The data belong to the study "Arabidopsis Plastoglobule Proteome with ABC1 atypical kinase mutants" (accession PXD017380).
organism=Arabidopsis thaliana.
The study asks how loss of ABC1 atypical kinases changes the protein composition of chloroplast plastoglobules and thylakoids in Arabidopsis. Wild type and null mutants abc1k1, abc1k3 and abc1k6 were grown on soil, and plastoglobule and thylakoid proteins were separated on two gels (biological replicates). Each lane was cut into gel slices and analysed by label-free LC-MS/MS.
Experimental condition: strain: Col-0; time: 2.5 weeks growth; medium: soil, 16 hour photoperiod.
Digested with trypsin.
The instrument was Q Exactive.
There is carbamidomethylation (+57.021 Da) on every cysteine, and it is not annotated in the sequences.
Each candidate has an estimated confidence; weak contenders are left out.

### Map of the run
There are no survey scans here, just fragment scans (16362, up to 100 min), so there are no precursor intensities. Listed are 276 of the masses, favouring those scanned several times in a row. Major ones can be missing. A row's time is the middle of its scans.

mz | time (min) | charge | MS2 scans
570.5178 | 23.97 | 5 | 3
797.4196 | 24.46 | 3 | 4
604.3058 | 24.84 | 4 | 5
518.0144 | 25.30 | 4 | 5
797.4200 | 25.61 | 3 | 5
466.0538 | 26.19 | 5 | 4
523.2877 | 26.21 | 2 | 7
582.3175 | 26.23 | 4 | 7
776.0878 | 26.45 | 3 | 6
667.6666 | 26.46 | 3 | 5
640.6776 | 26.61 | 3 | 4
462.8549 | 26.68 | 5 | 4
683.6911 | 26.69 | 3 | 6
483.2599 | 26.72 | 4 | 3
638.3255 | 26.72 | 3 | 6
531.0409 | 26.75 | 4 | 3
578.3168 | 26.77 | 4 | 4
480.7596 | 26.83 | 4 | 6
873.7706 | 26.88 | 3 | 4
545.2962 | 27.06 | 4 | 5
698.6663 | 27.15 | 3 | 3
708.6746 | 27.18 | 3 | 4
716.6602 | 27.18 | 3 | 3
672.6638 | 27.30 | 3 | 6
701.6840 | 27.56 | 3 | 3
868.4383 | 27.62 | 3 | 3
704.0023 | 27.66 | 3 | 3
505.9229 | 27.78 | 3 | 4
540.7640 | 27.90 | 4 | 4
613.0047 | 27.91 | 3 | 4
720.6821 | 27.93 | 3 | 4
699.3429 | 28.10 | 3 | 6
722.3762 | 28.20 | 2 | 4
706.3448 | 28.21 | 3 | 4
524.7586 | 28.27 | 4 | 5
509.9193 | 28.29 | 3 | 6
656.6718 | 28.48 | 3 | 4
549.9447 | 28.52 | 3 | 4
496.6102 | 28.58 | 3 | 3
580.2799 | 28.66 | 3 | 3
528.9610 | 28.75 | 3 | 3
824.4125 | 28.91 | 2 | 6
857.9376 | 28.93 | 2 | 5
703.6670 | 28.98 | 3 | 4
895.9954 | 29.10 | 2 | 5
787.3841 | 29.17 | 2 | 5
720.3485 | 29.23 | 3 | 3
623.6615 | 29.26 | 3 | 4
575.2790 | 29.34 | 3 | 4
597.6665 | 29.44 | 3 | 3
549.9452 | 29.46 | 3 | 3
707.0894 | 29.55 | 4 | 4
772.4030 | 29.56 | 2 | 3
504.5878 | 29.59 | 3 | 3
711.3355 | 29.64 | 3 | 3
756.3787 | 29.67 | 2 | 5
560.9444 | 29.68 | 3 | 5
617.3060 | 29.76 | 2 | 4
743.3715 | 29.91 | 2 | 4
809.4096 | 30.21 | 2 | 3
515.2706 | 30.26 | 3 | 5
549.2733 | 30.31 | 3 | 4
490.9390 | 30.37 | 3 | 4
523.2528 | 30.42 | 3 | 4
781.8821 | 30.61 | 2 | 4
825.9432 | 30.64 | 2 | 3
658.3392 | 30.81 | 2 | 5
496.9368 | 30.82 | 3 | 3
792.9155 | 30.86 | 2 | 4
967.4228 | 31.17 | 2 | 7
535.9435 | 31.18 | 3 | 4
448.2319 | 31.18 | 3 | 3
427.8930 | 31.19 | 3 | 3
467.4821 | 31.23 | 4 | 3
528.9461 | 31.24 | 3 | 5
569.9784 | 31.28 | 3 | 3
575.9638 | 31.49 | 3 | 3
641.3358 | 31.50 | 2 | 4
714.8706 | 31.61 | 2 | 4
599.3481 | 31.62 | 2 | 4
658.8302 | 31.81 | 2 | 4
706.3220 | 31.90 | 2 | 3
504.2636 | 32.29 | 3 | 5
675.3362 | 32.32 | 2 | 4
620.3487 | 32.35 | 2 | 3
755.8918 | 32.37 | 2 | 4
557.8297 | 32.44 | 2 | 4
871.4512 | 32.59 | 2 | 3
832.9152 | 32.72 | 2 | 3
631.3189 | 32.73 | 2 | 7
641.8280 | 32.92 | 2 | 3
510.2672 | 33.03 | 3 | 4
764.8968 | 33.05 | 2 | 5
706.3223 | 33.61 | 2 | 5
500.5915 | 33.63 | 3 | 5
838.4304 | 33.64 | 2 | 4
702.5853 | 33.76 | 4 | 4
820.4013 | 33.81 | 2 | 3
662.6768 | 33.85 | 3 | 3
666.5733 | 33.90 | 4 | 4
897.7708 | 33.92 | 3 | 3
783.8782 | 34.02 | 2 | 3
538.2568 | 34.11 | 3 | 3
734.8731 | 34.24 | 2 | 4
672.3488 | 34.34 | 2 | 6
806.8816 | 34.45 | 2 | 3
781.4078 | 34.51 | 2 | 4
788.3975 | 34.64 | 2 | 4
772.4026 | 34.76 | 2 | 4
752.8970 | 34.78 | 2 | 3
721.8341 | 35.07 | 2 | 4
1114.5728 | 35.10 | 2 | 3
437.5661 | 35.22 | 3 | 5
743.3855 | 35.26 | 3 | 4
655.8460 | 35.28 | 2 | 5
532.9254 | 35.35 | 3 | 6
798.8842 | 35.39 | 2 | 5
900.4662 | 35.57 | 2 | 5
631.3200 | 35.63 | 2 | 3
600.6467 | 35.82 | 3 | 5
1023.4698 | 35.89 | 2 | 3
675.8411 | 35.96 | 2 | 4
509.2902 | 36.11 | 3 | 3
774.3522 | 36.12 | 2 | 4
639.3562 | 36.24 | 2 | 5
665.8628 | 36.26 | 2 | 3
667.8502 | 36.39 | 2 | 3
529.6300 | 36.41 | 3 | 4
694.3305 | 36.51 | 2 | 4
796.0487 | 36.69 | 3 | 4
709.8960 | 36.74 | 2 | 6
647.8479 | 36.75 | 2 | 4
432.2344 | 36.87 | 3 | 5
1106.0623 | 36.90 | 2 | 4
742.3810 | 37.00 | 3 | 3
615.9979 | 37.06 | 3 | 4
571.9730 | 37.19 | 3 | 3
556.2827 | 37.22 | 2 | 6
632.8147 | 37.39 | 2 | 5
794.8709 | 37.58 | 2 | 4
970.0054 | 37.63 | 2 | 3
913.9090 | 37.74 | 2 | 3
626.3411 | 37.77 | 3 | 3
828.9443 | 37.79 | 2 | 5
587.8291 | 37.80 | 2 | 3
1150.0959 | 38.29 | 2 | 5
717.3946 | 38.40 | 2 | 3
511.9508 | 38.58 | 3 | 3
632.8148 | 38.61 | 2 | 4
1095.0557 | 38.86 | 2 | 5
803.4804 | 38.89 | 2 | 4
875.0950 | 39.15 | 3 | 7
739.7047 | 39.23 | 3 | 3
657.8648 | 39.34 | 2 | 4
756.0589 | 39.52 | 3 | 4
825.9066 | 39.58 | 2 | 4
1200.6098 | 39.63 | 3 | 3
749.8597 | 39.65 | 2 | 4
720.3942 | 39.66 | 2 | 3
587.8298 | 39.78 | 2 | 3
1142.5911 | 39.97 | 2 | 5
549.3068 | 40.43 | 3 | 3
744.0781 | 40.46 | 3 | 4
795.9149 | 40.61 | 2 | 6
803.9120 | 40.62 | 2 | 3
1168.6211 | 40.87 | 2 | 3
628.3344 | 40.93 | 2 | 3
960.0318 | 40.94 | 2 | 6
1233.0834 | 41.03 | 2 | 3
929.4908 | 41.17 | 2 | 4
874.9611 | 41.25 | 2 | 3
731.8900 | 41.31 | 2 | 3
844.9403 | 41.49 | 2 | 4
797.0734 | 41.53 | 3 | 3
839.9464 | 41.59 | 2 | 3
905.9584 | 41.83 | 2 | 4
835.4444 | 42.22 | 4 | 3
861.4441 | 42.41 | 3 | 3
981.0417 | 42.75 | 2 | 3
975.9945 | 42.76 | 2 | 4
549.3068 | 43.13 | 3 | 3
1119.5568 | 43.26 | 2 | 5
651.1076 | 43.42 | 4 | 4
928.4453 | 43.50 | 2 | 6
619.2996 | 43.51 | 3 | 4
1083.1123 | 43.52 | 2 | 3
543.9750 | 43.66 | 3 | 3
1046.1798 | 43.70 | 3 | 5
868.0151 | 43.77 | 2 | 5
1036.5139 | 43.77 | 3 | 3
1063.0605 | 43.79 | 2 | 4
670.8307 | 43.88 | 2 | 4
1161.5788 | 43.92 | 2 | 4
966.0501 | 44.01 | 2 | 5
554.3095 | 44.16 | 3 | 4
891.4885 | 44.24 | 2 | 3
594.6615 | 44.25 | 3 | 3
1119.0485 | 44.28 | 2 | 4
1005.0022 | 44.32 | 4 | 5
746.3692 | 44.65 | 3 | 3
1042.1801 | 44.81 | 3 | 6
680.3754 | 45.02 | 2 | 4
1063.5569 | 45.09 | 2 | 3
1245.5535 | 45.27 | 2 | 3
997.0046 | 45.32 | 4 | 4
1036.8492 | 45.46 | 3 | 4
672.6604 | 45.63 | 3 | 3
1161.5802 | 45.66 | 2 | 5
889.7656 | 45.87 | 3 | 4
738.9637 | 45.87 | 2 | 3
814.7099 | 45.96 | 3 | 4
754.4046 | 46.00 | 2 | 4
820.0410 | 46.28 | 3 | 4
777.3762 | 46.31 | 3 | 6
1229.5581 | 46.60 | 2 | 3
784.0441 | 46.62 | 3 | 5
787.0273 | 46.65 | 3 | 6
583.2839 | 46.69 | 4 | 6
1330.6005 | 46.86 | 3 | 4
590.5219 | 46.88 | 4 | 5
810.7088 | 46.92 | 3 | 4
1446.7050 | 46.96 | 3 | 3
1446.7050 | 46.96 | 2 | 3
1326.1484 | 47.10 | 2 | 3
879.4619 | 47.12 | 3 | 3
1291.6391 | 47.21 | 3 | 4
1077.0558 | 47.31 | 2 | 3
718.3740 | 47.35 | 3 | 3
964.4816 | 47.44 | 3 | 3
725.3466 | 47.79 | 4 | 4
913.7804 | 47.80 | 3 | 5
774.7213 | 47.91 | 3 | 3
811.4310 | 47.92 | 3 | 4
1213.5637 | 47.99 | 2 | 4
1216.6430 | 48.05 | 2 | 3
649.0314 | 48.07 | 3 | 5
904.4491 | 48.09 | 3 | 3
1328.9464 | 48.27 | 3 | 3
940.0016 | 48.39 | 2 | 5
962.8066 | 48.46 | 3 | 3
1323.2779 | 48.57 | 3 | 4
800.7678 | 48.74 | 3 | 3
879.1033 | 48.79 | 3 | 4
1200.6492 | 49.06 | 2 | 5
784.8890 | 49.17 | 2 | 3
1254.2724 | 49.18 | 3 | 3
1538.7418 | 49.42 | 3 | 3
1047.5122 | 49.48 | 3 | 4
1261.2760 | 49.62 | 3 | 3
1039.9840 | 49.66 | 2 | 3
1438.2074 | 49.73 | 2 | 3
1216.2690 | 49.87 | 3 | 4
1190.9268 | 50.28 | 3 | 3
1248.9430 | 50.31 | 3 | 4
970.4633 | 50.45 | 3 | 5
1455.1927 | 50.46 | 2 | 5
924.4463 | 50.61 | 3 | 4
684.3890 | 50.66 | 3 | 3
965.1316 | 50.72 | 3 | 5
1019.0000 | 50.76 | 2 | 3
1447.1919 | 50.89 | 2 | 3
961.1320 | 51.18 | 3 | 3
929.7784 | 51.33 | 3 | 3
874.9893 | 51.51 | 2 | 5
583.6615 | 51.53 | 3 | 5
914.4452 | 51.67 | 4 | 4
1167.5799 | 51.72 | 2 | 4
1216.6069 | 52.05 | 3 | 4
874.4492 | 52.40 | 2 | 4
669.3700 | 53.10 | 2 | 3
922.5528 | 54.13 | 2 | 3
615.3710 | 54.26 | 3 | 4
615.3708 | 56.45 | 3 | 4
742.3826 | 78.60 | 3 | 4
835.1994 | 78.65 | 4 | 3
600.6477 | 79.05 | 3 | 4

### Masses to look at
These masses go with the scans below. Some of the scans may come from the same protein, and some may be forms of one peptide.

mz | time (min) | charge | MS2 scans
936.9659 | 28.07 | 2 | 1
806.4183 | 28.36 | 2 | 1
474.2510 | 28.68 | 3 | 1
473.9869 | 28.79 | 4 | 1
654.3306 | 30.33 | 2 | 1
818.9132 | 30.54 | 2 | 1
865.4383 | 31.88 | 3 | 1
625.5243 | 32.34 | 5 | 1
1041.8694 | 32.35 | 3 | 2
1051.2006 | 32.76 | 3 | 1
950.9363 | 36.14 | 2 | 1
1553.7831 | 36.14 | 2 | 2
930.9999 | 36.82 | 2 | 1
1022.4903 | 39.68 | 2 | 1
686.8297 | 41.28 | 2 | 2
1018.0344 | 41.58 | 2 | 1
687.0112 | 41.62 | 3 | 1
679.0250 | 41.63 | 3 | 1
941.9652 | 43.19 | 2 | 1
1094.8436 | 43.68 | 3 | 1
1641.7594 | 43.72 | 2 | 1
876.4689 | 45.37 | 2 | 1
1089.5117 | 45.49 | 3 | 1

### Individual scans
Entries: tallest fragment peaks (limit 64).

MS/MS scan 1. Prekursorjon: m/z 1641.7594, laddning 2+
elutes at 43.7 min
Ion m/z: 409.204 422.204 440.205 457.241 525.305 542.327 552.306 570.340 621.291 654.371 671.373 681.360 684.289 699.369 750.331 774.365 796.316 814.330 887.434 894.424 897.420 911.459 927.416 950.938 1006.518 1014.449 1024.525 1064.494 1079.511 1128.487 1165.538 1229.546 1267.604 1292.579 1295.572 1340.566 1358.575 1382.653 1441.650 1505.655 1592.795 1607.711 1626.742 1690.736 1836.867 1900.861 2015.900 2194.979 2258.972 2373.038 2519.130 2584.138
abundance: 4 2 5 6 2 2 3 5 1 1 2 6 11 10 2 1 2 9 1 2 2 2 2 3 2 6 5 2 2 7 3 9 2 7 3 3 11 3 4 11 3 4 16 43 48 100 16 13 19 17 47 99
Matches:
1) AGLSQIEPDINEDPIGQFETNSIEM[Oxidation]EDFK [very high]
Annotation: y3 at 409.204, b5 at 457.241, b6-H2O at 552.306, y5-CH4SO at 621.291, a7 at 671.373, b7-H2O at 681.360, internal PDINED at 684.289, b7 at 699.369, y6-CH4SO at 750.331, y6-H2O at 796.316, y6 at 814.330, b9-NH3 at 894.424, b9 at 911.459, y7 at 927.416, y16²⁺ at 950.938, b10-H2O at 1006.518, y8 at 1014.449, b10 at 1024.525, y9-CH4SO at 1064.494, y9 at 1128.487, y10-CH4SO at 1165.538, y10 at 1229.546, b12 at 1267.604, y22²⁺ at 1292.579, y11-H2O at 1340.566, y11 at 1358.575, b13 at 1382.653, y12-CH4SO at 1441.650, y12 at 1505.655, b15 at 1592.795, y14-CH4SO at 1626.742, y14 at 1690.736, y16-CH4SO at 1836.867, y16 at 1900.861, y17 at 2015.900, y19-CH4SO at 2194.979, y19 at 2258.972, y22 at 2584.138

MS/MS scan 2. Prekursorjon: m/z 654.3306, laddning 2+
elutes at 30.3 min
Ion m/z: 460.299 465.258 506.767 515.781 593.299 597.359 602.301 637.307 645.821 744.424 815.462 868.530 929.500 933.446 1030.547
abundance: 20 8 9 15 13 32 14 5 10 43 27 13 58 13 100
Matches:
1) NYTNAFHALTR [very high]
Annotation: y4 at 460.299, y8²⁺ at 465.258, y9²⁺ at 515.781, y5 at 597.359, precursor-NH3²⁺ at 645.821, y6 at 744.424, y7 at 815.462, y8 at 929.500, y9 at 1030.547

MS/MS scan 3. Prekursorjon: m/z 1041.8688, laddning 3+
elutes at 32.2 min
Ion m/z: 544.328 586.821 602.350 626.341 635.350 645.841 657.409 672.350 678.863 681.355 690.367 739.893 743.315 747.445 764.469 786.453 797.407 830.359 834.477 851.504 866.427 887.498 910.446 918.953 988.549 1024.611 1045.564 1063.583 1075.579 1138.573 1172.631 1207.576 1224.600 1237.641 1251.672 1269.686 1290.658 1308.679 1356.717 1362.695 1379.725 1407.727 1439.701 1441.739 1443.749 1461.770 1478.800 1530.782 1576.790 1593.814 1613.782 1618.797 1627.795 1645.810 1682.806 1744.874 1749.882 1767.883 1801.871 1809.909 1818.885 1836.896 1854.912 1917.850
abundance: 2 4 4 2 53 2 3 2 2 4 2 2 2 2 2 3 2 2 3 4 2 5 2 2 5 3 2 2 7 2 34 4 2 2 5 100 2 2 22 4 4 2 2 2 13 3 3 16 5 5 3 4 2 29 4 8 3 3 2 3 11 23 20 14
Matches:
1) QLKPTPVSPDGSTAVDSSSPPSTTELQIQR [very high]
Annotation: y4 at 544.328, y10²⁺ at 586.821, y11-H2O²⁺ at 626.341, y11²⁺ at 635.350, b13-H2O²⁺ at 645.841, y5 at 657.409, y12²⁺ at 678.863, b14-H2O²⁺ at 681.355, b14²⁺ at 690.367, b15²⁺ at 739.893, b7-NH3 at 747.445, b7 at 764.469, y6 at 786.453, b16²⁺ at 797.407, b8-NH3 at 834.477, b8 at 851.504, y7 at 887.498, b19-H2O²⁺ at 918.953, y8 at 988.549, b10-H2O at 1045.564, b10 at 1063.583, y9 at 1075.579, y10 at 1172.631, y11-H2O at 1251.672, y11 at 1269.686, b26²⁺ at 1290.658, b13 at 1308.679, y12 at 1356.717, b14-NH3 at 1362.695, b14 at 1379.725, y28²⁺ at 1441.739, y13 at 1443.749, b15-NH3 at 1461.770, b15 at 1478.800, y14 at 1530.782, b16-NH3 at 1576.790, b16 at 1593.814, y15-H2O at 1627.795, y15 at 1645.810, y16 at 1744.874, b18-H2O at 1749.882, b18 at 1767.883, b19-H2O at 1836.896, b19 at 1854.912

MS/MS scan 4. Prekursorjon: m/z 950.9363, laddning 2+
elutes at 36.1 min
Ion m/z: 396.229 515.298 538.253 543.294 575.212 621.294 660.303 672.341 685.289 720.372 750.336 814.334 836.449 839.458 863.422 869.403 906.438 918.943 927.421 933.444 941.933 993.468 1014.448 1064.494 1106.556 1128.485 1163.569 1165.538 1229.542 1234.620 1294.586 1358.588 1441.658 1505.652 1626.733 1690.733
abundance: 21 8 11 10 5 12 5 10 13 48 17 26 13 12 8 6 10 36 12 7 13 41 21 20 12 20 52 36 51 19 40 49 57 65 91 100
Against scan 1, the neutral mass is about 1381.65 Da lighter. The peaks in common include scan 1's y6, y7, y8, y9, y10, y11, y12 and y14.
Matches:
1) PIGQFETNSIEM[Oxidation]EDFK [very high]
Annotation: b4 at 396.229, a5 at 515.298, y4 at 538.253, b5 at 543.294, y5-CH4SO at 621.294, b6 at 672.341, y5 at 685.289, y6-CH4SO at 750.336, y6 at 814.334, y7-CH4SO at 863.422, precursor-CH4SO²⁺ at 918.943, y7 at 927.421, precursor-H2O²⁺ at 941.933, y8 at 1014.448, y9-CH4SO at 1064.494, y9 at 1128.485, y10-CH4SO at 1165.538, y10 at 1229.542, y11-CH4SO at 1294.586, y11 at 1358.588, y12-CH4SO at 1441.658, y12 at 1505.652, y14-CH4SO at 1626.733, y14 at 1690.733

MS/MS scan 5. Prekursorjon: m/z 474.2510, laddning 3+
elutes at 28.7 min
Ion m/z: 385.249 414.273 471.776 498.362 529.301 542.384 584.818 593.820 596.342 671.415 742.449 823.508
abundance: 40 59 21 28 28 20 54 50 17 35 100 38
Matches:
1) SFEDSLAEKPAVK [very high]
Annotation: y4 at 414.273, y10²⁺ at 529.301, y11-H2O²⁺ at 584.818, y11²⁺ at 593.820, y6 at 671.415, y7 at 742.449

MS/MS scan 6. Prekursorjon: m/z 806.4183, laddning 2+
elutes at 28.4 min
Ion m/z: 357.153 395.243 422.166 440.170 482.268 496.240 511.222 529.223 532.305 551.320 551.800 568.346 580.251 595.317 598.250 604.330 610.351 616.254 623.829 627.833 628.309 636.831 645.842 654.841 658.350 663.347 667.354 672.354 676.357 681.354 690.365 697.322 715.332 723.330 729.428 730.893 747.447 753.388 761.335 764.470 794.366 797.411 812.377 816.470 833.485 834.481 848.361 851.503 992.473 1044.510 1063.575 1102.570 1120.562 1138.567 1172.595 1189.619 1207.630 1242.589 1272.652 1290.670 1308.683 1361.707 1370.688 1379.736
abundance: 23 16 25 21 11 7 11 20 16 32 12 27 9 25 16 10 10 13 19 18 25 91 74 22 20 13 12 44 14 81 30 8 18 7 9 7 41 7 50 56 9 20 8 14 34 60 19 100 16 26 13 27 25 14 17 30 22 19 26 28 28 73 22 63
Relative to scan 3, this peptide measures about 1511.76 Da lighter. The peaks in common include that scan's b7, b8, b10, b13, b14 and b14²⁺.
Matches:
1) QLKPTPVSPDGSTAVD [very high]
Annotation: internal PVSPD at 496.240, b5-NH3 at 551.320, b11-H2O²⁺ at 551.800, b5 at 568.346, b12-H2O²⁺ at 595.317, b12²⁺ at 604.330, b13-H2O²⁺ at 645.842, b13²⁺ at 654.841, b14-H2O²⁺ at 681.354, b14²⁺ at 690.365, b15-H2O²⁺ at 730.893, b7-NH3 at 747.447, y8 at 761.335, b7 at 764.470, precursor-H2O²⁺ at 797.411, b8-H2O at 833.485, b8-NH3 at 834.481, y9 at 848.361, b8 at 851.503, b10 at 1063.575, b12-H2O at 1189.619, b12 at 1207.630, y13 at 1242.589, b13-H2O at 1290.670, b13 at 1308.683, b14-H2O at 1361.707, y14 at 1370.688, b14 at 1379.736

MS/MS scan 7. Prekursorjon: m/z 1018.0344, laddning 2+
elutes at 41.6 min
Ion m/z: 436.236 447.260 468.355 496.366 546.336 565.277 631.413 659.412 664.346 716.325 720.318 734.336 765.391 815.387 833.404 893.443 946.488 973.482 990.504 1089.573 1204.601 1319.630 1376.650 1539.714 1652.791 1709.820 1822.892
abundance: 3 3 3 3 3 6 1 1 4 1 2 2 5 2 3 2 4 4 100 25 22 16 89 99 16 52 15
Matches:
1) IVIGLYGDDVPQTVENFR [very high]
Annotation: y3 at 436.236, internal IGLY at 447.260, y4 at 565.277, b6 at 659.412, y5 at 664.346, y6 at 765.391, y7 at 893.443, b9 at 946.488, y8-NH3 at 973.482, y8 at 990.504, y9 at 1089.573, y10 at 1204.601, y11 at 1319.630, y12 at 1376.650, y13 at 1539.714, y14 at 1652.791, y15 at 1709.820, y16 at 1822.892

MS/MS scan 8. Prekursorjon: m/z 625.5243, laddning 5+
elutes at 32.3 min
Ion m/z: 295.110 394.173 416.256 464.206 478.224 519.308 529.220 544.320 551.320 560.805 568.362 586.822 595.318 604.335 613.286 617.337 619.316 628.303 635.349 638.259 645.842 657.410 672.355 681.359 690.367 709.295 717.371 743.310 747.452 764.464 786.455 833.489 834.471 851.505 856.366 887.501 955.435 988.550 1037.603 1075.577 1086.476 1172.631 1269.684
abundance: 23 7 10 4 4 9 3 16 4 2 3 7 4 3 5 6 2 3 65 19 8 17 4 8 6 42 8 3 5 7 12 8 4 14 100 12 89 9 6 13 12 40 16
Same neutral mass as scan 3, in a different charge state and at about the same time. Shared peaks include that scan's y6, y7, y8, y9, y10, y10²⁺, y11 and y11²⁺.
Matches:
1) QLKPTPVSPDGSTAVDSSSPPSTTELQIQR [high]
Annotation: y3 at 416.256, y4 at 544.320, b5-NH3 at 551.320, b11²⁺ at 560.805, y10²⁺ at 586.822, b12-H2O²⁺ at 595.318, b12²⁺ at 604.335, internal PPSTTE at 613.286, y11²⁺ at 635.349, b13-H2O²⁺ at 645.842, y5 at 657.410, b14-H2O²⁺ at 681.359, b14²⁺ at 690.367, b7-NH3 at 747.452, b7 at 764.464, y6 at 786.455, b8-H2O at 833.489, b8-NH3 at 834.471, b8 at 851.505, y7 at 887.501, y8 at 988.550, y9 at 1075.577, y10 at 1172.631, y11 at 1269.684

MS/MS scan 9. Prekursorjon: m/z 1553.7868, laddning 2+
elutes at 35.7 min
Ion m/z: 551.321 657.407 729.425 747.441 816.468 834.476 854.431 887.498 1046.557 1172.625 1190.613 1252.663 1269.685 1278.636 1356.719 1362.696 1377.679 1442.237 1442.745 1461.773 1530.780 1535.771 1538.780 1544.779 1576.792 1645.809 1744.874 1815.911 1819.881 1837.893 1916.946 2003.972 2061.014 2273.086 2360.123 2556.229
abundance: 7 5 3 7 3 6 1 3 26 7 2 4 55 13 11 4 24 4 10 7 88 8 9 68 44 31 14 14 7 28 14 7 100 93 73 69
Compared with scan 3, this peptide measures about 17.03 Da lighter. The peaks in common include that scan's y5, y7, y10, y11, y12, y14, y15 and y16. Moved by the same mass: scan 3's b7 to 747.441, b8 to 834.476, b10 to 1046.557, b14 to 1362.696, b15 to 1461.773.
Matches:
1) [Gln->pyro-Glu]-QLKPTPVSPDGSTAVDSSSPPSTTELQIQR [very high]
Annotation: b5 at 551.321, y5 at 657.407, b7-H2O at 729.425, b7 at 747.441, b8-H2O at 816.468, b8 at 834.476, y7 at 887.498, b10 at 1046.557, y10 at 1172.625, b12 at 1190.613, y11-NH3 at 1252.663, y11 at 1269.685, y25²⁺ at 1278.636, y12 at 1356.719, b14 at 1362.696, y27²⁺ at 1377.679, b15 at 1461.773, y14 at 1530.780, precursor-H2O²⁺ at 1544.779, b16 at 1576.792, y15 at 1645.809, y16 at 1744.874, y17 at 1815.911, b19-H2O at 1819.881, b19 at 1837.893, y18 at 1916.946, y20 at 2061.014, y22 at 2273.086, y23 at 2360.123, y25 at 2556.229

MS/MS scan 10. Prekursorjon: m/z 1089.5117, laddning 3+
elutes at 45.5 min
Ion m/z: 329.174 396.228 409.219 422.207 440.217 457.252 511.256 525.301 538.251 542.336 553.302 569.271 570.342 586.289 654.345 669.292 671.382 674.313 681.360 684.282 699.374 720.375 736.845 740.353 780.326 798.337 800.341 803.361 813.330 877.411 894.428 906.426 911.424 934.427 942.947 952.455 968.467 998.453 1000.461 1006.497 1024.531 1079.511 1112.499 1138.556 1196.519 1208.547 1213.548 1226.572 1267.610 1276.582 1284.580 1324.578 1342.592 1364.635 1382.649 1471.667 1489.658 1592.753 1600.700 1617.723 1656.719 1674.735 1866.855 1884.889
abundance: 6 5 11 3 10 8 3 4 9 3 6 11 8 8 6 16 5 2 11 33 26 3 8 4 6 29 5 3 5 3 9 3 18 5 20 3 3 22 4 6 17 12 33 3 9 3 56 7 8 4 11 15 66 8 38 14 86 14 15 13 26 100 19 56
Relative to scan 1, this peptide measures about 15.99 Da lighter. Shared peaks include scan 1's b7, b10, b12 and b13. Shifted by that mass: that scan's y6 to 798.337, y7 to 911.424, y8 to 998.453, y9 to 1112.499, y10 to 1213.548.
Matches:
1) AGLSQIEPDINEDPIGQFETNSIEMEDFK [very high]
Annotation: internal PIGQ at 396.228, b5-NH3 at 440.217, y4 at 538.251, b6-NH3 at 553.302, y5 at 669.292, b7-H2O at 681.360, internal PDINED at 684.282, b7 at 699.374, y6-H2O at 780.326, y6 at 798.337, y13-H2O²⁺ at 800.341, y15²⁺ at 894.428, y7 at 911.424, y16-NH3²⁺ at 934.427, y16²⁺ at 942.947, y8 at 998.453, y17²⁺ at 1000.461, b10 at 1024.531, y9 at 1112.499, b11 at 1138.556, y10-NH3 at 1196.519, y10 at 1213.548, b12 at 1267.610, y22²⁺ at 1284.580, y11-H2O at 1324.578, y11 at 1342.592, b13-H2O at 1364.635, b13 at 1382.649, y12-H2O at 1471.667, y12 at 1489.658, y13-NH3 at 1600.700, y13 at 1617.723, y14-H2O at 1656.719, y14 at 1674.735, y16-H2O at 1866.855, y16 at 1884.889

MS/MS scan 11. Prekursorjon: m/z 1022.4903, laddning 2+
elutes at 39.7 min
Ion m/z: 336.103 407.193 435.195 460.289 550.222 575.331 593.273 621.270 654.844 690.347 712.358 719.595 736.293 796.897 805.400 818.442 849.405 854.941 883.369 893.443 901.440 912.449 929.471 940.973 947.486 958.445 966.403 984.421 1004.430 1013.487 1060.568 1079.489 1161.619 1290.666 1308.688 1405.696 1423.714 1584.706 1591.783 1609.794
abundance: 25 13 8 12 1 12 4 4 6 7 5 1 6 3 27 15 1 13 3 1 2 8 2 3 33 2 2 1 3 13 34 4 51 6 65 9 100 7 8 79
Matches:
1) YGDVWDFTIEKDDIATR [very high]
Annotation: a4 at 407.193, b4 at 435.195, y4 at 460.289, a5 at 593.273, b5 at 621.270, y11²⁺ at 654.844, y6 at 690.347, y12²⁺ at 712.358, b6 at 736.293, y13-NH3²⁺ at 796.897, y13²⁺ at 805.400, y7 at 818.442, b14²⁺ at 849.405, y14²⁺ at 854.941, b7 at 883.369, y15²⁺ at 912.449, y8-H2O at 929.471, y16²⁺ at 940.973, y8 at 947.486, b8-H2O at 966.403, b8 at 984.421, precursor-H2O²⁺ at 1013.487, y9 at 1060.568, b9-H2O at 1079.489, y10 at 1161.619, y11-H2O at 1290.666, y11 at 1308.688, y12-H2O at 1405.696, y12 at 1423.714, b13 at 1584.706, y13-H2O at 1591.783, y13 at 1609.794

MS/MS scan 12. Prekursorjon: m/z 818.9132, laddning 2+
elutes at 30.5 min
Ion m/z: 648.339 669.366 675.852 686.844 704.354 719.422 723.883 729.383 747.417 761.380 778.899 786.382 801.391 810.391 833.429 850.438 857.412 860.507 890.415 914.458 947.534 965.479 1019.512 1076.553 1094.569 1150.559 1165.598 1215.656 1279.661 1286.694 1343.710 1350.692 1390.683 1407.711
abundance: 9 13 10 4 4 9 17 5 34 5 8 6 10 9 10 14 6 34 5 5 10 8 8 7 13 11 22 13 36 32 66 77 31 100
Matches:
1) LSHVGPGVLSM[Oxidation]ANAGPN [very high]
Annotation: b7 at 648.339, b14²⁺ at 675.852, b15²⁺ at 704.354, a8 at 719.422, b8 at 747.417, precursor-NH3²⁺ at 810.391, b9 at 860.507, y9 at 890.415, b10 at 947.534, b11-H2O at 1076.553, b11 at 1094.569, b12 at 1165.598, b13-CH4SO at 1215.656, b13 at 1279.661, b14-CH4SO at 1286.694, b15-CH4SO at 1343.710, b14 at 1350.692, b15-NH3 at 1390.683, b15 at 1407.711

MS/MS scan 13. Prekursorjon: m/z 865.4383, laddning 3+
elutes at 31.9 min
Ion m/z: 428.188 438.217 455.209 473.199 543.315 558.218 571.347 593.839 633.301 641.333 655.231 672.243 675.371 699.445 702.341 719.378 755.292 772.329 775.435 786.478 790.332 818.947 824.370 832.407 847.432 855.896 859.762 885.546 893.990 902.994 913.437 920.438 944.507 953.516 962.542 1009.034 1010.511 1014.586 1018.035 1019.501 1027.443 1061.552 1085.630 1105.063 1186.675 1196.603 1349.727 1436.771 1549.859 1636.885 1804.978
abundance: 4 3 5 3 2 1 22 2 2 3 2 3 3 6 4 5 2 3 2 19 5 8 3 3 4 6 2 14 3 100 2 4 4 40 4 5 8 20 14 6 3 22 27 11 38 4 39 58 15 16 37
Matches:
1) VDGNSSETPASLSYTAEVSKPVVEK [very high]
Annotation: b5 at 473.199, y10²⁺ at 543.315, y5 at 571.347, y11²⁺ at 593.839, b7-NH3 at 672.243, y12²⁺ at 675.371, y6 at 699.445, y14²⁺ at 775.435, y7 at 786.478, b8 at 790.332, y15²⁺ at 818.947, y24³⁺ at 832.407, precursor-NH3³⁺ at 859.762, y8 at 885.546, y17-H2O²⁺ at 893.990, y17²⁺ at 902.994, y18-H2O²⁺ at 944.507, y18²⁺ at 953.516, y19-H2O²⁺ at 1009.034, y9 at 1014.586, y19²⁺ at 1018.035, b11-H2O at 1027.443, y20²⁺ at 1061.552, y10 at 1085.630, y21²⁺ at 1105.063, y11 at 1186.675, y12 at 1349.727, y13 at 1436.771, y14 at 1549.859, y15 at 1636.885, y17 at 1804.978

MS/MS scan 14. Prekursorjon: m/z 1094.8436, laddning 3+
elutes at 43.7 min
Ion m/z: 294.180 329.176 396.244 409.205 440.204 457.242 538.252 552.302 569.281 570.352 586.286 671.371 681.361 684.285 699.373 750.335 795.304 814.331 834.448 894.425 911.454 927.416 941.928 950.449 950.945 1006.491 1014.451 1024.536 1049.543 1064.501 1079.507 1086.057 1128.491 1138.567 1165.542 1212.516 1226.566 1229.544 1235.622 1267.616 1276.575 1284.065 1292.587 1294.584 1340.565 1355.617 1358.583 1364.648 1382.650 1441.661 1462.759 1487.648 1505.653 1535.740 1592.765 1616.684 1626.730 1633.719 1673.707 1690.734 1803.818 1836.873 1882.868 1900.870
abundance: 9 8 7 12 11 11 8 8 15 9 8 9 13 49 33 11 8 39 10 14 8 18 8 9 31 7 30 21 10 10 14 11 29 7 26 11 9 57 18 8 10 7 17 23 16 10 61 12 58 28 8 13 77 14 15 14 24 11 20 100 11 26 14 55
Same neutral mass as scan 1, at another charge and at about the same time. Shared peaks include that scan's y9, y10, y11, y12, y14, y16, y16²⁺ and y22²⁺.
Matches:
1) AGLSQIEPDINEDPIGQFETNSIEM[Oxidation]EDFK [very high]
Annotation: y2 at 294.180, y3 at 409.205, b5 at 457.242, y4 at 538.252, a7 at 671.371, b7-H2O at 681.361, internal PDINED at 684.285, b7 at 699.373, y6-CH4SO at 750.335, y6 at 814.331, b9-NH3 at 894.425, b9 at 911.454, y7 at 927.416, y16-H2O²⁺ at 941.928, y8-CH4SO at 950.449, y16²⁺ at 950.945, y8 at 1014.451, b10 at 1024.536, y9-CH4SO at 1064.501, y9 at 1128.491, b11 at 1138.567, y10-CH4SO at 1165.542, y10-NH3 at 1212.516, y10 at 1229.544, b12 at 1267.616, y22-NH3²⁺ at 1284.065, y22²⁺ at 1292.587, y11-CH4SO at 1294.584, y11-H2O at 1340.565, y11 at 1358.583, b13-H2O at 1364.648, b13 at 1382.650, y12-CH4SO at 1441.661, y12-H2O at 1487.648, y12 at 1505.653, b15 at 1592.765, y13-NH3 at 1616.684, y14-CH4SO at 1626.730, y13 at 1633.719, y14-NH3 at 1673.707, y14 at 1690.734, y15 at 1803.818, y16-CH4SO at 1836.873, y16-H2O at 1882.868, y16 at 1900.870

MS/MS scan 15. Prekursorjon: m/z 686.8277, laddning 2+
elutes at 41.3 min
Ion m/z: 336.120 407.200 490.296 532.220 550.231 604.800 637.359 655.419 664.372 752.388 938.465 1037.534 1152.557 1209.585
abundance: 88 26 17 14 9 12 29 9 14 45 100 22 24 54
Against scan 11, the neutral mass is about 671.33 Da lighter. Shifted by that mass: scan 11's y11 to 637.359 (y5 here), y12 to 752.388 (y6 here), y13 to 938.465 (y7 here).
Matches:
1) YGDVWDFTIEK [very high]
Annotation: b3 at 336.120, internal WDFT at 550.231, y5 at 637.359, y6 at 752.388, y7 at 938.465, y8 at 1037.534, y9 at 1152.557, y10 at 1209.585

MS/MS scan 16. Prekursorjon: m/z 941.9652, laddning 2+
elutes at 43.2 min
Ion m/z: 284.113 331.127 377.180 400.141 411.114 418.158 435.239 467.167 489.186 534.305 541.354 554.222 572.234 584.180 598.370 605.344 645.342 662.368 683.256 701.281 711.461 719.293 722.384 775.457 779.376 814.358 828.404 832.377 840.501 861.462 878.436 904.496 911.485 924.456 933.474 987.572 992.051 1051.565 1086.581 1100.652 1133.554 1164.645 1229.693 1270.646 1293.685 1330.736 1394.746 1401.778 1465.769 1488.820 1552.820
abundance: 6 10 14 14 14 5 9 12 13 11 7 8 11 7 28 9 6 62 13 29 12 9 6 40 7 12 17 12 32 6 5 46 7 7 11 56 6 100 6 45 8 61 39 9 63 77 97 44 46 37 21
Matches:
1) SGDASATELFELGAVM[Oxidation]LR [very high]
Annotation: b4 at 331.127, b5-H2O at 400.141, b5 at 418.158, y3 at 435.239, b6 at 489.186, y4 at 534.305, b7-H2O at 572.234, y6-CH4SO at 598.370, y5 at 605.344, y6-NH3 at 645.342, y6 at 662.368, b8-H2O at 701.281, b8 at 719.293, y7 at 775.457, b9-H2O at 814.358, b9 at 832.377, y8-CH4SO at 840.501, y8 at 904.496, y9-CH4SO at 987.572, y9 at 1051.565, y10-CH4SO at 1100.652, y10 at 1164.645, y11-CH4SO at 1229.693, y11 at 1293.685, y12-CH4SO at 1330.736, y12 at 1394.746, y13-CH4SO at 1401.778, y13 at 1465.769, y14-CH4SO at 1488.820, y14 at 1552.820

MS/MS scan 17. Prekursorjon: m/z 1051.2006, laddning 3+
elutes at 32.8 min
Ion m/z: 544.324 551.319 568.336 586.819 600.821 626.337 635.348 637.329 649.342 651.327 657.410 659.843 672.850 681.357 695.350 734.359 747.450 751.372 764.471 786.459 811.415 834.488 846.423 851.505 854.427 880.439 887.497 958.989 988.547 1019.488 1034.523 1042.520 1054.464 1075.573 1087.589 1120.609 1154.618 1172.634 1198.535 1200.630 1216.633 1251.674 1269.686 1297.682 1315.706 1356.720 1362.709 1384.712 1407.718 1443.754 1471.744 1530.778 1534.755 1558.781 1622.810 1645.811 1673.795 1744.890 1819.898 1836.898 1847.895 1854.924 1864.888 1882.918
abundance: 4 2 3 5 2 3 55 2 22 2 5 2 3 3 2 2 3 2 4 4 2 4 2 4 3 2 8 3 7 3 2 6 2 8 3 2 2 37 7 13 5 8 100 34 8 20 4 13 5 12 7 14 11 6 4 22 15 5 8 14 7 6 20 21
Matches: unassigned

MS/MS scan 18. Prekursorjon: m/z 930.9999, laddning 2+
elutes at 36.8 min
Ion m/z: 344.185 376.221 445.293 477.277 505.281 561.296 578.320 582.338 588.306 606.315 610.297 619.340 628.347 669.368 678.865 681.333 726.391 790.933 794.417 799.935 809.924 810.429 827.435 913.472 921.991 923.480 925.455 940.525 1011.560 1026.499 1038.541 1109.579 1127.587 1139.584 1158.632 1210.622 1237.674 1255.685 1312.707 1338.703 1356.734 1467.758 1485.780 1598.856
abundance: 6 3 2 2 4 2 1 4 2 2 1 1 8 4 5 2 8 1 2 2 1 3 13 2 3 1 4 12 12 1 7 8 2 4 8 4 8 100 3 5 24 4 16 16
Matches:
1) YVLETPFALTGSHNLAK [very high]
Annotation: internal LET at 344.185, b3 at 376.221, a5 at 578.320, y5 at 582.338, b5-H2O at 588.306, b5 at 606.315, y12-H2O²⁺ at 619.340, y12²⁺ at 628.347, y6 at 669.368, y13²⁺ at 678.865, y7 at 726.391, y15-H2O²⁺ at 790.933, y15²⁺ at 799.935, y8 at 827.435, precursor-H2O²⁺ at 921.991, y9 at 940.525, y10 at 1011.560, y11 at 1158.632, y12-H2O at 1237.674, y12 at 1255.685, y13-H2O at 1338.703, y13 at 1356.734, y14-H2O at 1467.758, y14 at 1485.780, y15 at 1598.856

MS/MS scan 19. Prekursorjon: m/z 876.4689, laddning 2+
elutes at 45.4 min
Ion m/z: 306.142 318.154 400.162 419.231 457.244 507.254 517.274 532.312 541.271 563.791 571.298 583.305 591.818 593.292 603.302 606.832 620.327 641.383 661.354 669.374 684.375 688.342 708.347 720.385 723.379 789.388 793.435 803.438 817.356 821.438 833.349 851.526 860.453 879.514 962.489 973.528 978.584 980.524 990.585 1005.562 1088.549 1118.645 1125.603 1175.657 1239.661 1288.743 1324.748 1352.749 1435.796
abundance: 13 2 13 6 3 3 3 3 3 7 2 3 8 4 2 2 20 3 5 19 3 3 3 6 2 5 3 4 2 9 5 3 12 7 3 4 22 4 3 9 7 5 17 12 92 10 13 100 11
Matches:
1) SFALIHPIVM[Oxidation]GGLFAY [very high]
Annotation: b3 at 306.142, b4 at 419.231, b5 at 532.312, b11²⁺ at 591.818, b12²⁺ at 620.327, a6 at 641.383, b6 at 669.374, b8 at 879.514, b9 at 978.584, b11-CH4SO at 1118.645, b10 at 1125.603, b12-CH4SO at 1175.657, b12 at 1239.661, b13-CH4SO at 1288.743, a13 at 1324.748, b13 at 1352.749

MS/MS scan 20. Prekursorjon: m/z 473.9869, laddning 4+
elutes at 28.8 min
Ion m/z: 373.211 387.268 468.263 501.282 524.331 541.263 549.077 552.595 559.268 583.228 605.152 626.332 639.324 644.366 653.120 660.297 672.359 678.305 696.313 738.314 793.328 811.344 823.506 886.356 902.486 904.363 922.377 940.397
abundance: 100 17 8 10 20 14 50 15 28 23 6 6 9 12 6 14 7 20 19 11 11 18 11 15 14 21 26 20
Matches:
1) LTNKPNATIEDLGEPEK + an aluminium ion in place of three protons (+23.958 Da) (site open) [low]
Annotation: y3 at 373.211, b9-H2O²⁺ at 468.263, y5 at 583.228, y6-H2O at 678.305, y6 at 696.313, y7-H2O at 793.328, y7 at 811.344, y8-H2O at 922.377, y8 at 940.397

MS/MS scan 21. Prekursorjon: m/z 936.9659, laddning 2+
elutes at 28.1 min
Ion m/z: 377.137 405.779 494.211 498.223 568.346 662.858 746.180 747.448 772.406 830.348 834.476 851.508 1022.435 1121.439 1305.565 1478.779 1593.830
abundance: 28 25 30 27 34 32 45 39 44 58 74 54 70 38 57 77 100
Relative to scan 6, the neutral mass is about 261.10 Da heavier. Recurring here: scan 6's b5 and b8. Moved by the same mass: that scan's y8 to 1022.435 (y11 here).
Matches:
1) QLKPTPVSPDGSTAVDSSS [high]
Annotation: y4-H2O at 377.137, y5 at 494.211, b5 at 568.346, b7-NH3 at 747.448, b8-NH3 at 834.476, b8 at 851.508, y11 at 1022.435, y14 at 1305.565, b15 at 1478.779, b16 at 1593.830

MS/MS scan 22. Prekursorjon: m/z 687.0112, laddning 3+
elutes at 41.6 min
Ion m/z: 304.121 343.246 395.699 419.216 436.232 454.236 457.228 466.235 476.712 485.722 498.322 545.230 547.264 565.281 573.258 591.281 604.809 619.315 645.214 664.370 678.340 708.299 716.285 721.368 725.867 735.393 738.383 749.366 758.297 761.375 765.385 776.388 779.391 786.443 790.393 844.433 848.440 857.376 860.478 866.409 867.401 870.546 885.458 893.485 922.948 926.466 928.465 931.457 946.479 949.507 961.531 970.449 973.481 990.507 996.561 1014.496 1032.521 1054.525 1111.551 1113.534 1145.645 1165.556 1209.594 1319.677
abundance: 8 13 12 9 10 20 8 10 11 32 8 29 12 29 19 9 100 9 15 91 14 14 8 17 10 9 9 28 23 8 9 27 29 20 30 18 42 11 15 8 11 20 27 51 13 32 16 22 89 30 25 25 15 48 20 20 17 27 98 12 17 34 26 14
Matches:
1) IVIGLYGDDVPQTVENFR, carrying an aluminium ion in place of three protons (+23.958 Da) at an undetermined site [low]
Annotation: y3 at 436.232, y4-H2O at 547.264, y4 at 565.281, y6 at 765.385, y15²⁺ at 867.401, b9 at 970.449, y17²⁺ at 973.481, y8 at 990.507

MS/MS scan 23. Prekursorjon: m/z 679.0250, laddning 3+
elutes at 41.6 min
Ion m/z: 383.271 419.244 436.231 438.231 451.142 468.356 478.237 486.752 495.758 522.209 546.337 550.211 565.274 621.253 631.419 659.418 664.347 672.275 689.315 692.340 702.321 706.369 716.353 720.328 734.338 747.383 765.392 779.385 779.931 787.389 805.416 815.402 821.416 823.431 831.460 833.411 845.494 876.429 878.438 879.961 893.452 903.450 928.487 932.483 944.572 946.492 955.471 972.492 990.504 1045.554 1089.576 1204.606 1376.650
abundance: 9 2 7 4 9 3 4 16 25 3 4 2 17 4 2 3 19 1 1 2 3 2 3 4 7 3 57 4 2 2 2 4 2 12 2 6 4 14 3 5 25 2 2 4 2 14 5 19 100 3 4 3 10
The same neutral mass as scan 7, in a different charge state and at about the same time. Recurring here: that scan's y4, y5, y6, y7, y8, y9, y10 and y12.
Matches:
1) IVIGLYGDDVPQTVENFR [very high]
Annotation: b4 at 383.271, y3 at 436.231, y8-H2O²⁺ at 486.752, y8²⁺ at 495.758, y4 at 565.274, a6 at 631.419, b6 at 659.418, y5 at 664.347, y6-H2O at 747.383, y6 at 765.392, b8 at 831.460, y7-NH3 at 876.429, y7 at 893.452, y16-NH3²⁺ at 903.450, b9-H2O at 928.487, b9 at 946.492, y8-H2O at 972.492, y8 at 990.504, b10 at 1045.554, y9 at 1089.576, y10 at 1204.606, y12 at 1376.650

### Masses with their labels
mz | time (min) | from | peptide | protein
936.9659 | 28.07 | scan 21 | QLKPTPVSPDGSTAVDSSS | F21F14.40
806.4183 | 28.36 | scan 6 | QLKPTPVSPDGSTAVD | F21F14.40
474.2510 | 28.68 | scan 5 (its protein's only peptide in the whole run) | SFEDSLAEKPAVK | UDP-N-acetylglucosamine transferase subunit ALG14 (A0A5S9XTN6) (rests on one peptide)
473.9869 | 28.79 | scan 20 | LTNKPNATIEDLGEPEK + an aluminium ion in place of three protons (+23.958 Da) (site open) (only a guess) | PPD6, if the peptide is right
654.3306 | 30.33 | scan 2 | NYTNAFHALTR | DTC
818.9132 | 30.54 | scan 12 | LSHVGPGVLSM[Oxidation]ANAGPN | PNSL5
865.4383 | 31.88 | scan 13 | VDGNSSETPASLSYTAEVSKPVVEK | FAX1
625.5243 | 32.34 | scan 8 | QLKPTPVSPDGSTAVDSSSPPSTTELQIQR | F21F14.40
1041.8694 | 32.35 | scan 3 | QLKPTPVSPDGSTAVDSSSPPSTTELQIQR | F21F14.40
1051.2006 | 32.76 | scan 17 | no label | -
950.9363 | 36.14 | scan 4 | PIGQFETNSIEM[Oxidation]EDFK | PNSB5
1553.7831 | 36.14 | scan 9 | [Gln->pyro-Glu]-QLKPTPVSPDGSTAVDSSSPPSTTELQIQR | F21F14.40
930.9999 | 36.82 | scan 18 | YVLETPFALTGSHNLAK | PPD6
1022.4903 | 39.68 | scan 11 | YGDVWDFTIEKDDIATR | PNSB5
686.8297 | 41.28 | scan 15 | YGDVWDFTIEK | PNSB5
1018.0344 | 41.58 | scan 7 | IVIGLYGDDVPQTVENFR | PNSL5
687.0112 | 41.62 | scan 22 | IVIGLYGDDVPQTVENFR plus an aluminium ion in place of three protons (+23.958 Da), site not determined (only a guess) | PNSL5, if the peptide is right
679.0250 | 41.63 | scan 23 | IVIGLYGDDVPQTVENFR | PNSL5
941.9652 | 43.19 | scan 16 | SGDASATELFELGAVM[Oxidation]LR | PYG7
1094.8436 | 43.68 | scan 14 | AGLSQIEPDINEDPIGQFETNSIEM[Oxidation]EDFK | PNSB5
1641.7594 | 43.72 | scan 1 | AGLSQIEPDINEDPIGQFETNSIEM[Oxidation]EDFK | PNSB5
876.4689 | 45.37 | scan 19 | SFALIHPIVM[Oxidation]GGLFAY | F21F14.40
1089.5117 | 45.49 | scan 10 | AGLSQIEPDINEDPIGQFETNSIEMEDFK | PNSB5

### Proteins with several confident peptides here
- Scans 1, 4, 10, 11, 14 and 15: 4 peptides of Photosynthetic NDH subunit of subcomplex B 5, chloroplastic (PNSB5, Q9FG89). These scans cover residues 50-78 and 196-212 of its 212 residues.
- Scans 3, 6, 8, 9, 19 and 21: 4 peptides of AT3g61870/F21F14_40 (F21F14.40, Q9M277). These scans cover residues 86-101 and 128-157 of its 272 residues.
- Scans 7, 12 and 23: 2 peptides of Photosynthetic NDH subunit of lumenal location 5, chloroplastic (PNSL5, Q9ASS6). These scans cover residues 109-126 and 179-195 of its 259 residues. Scan 22 may belong here too.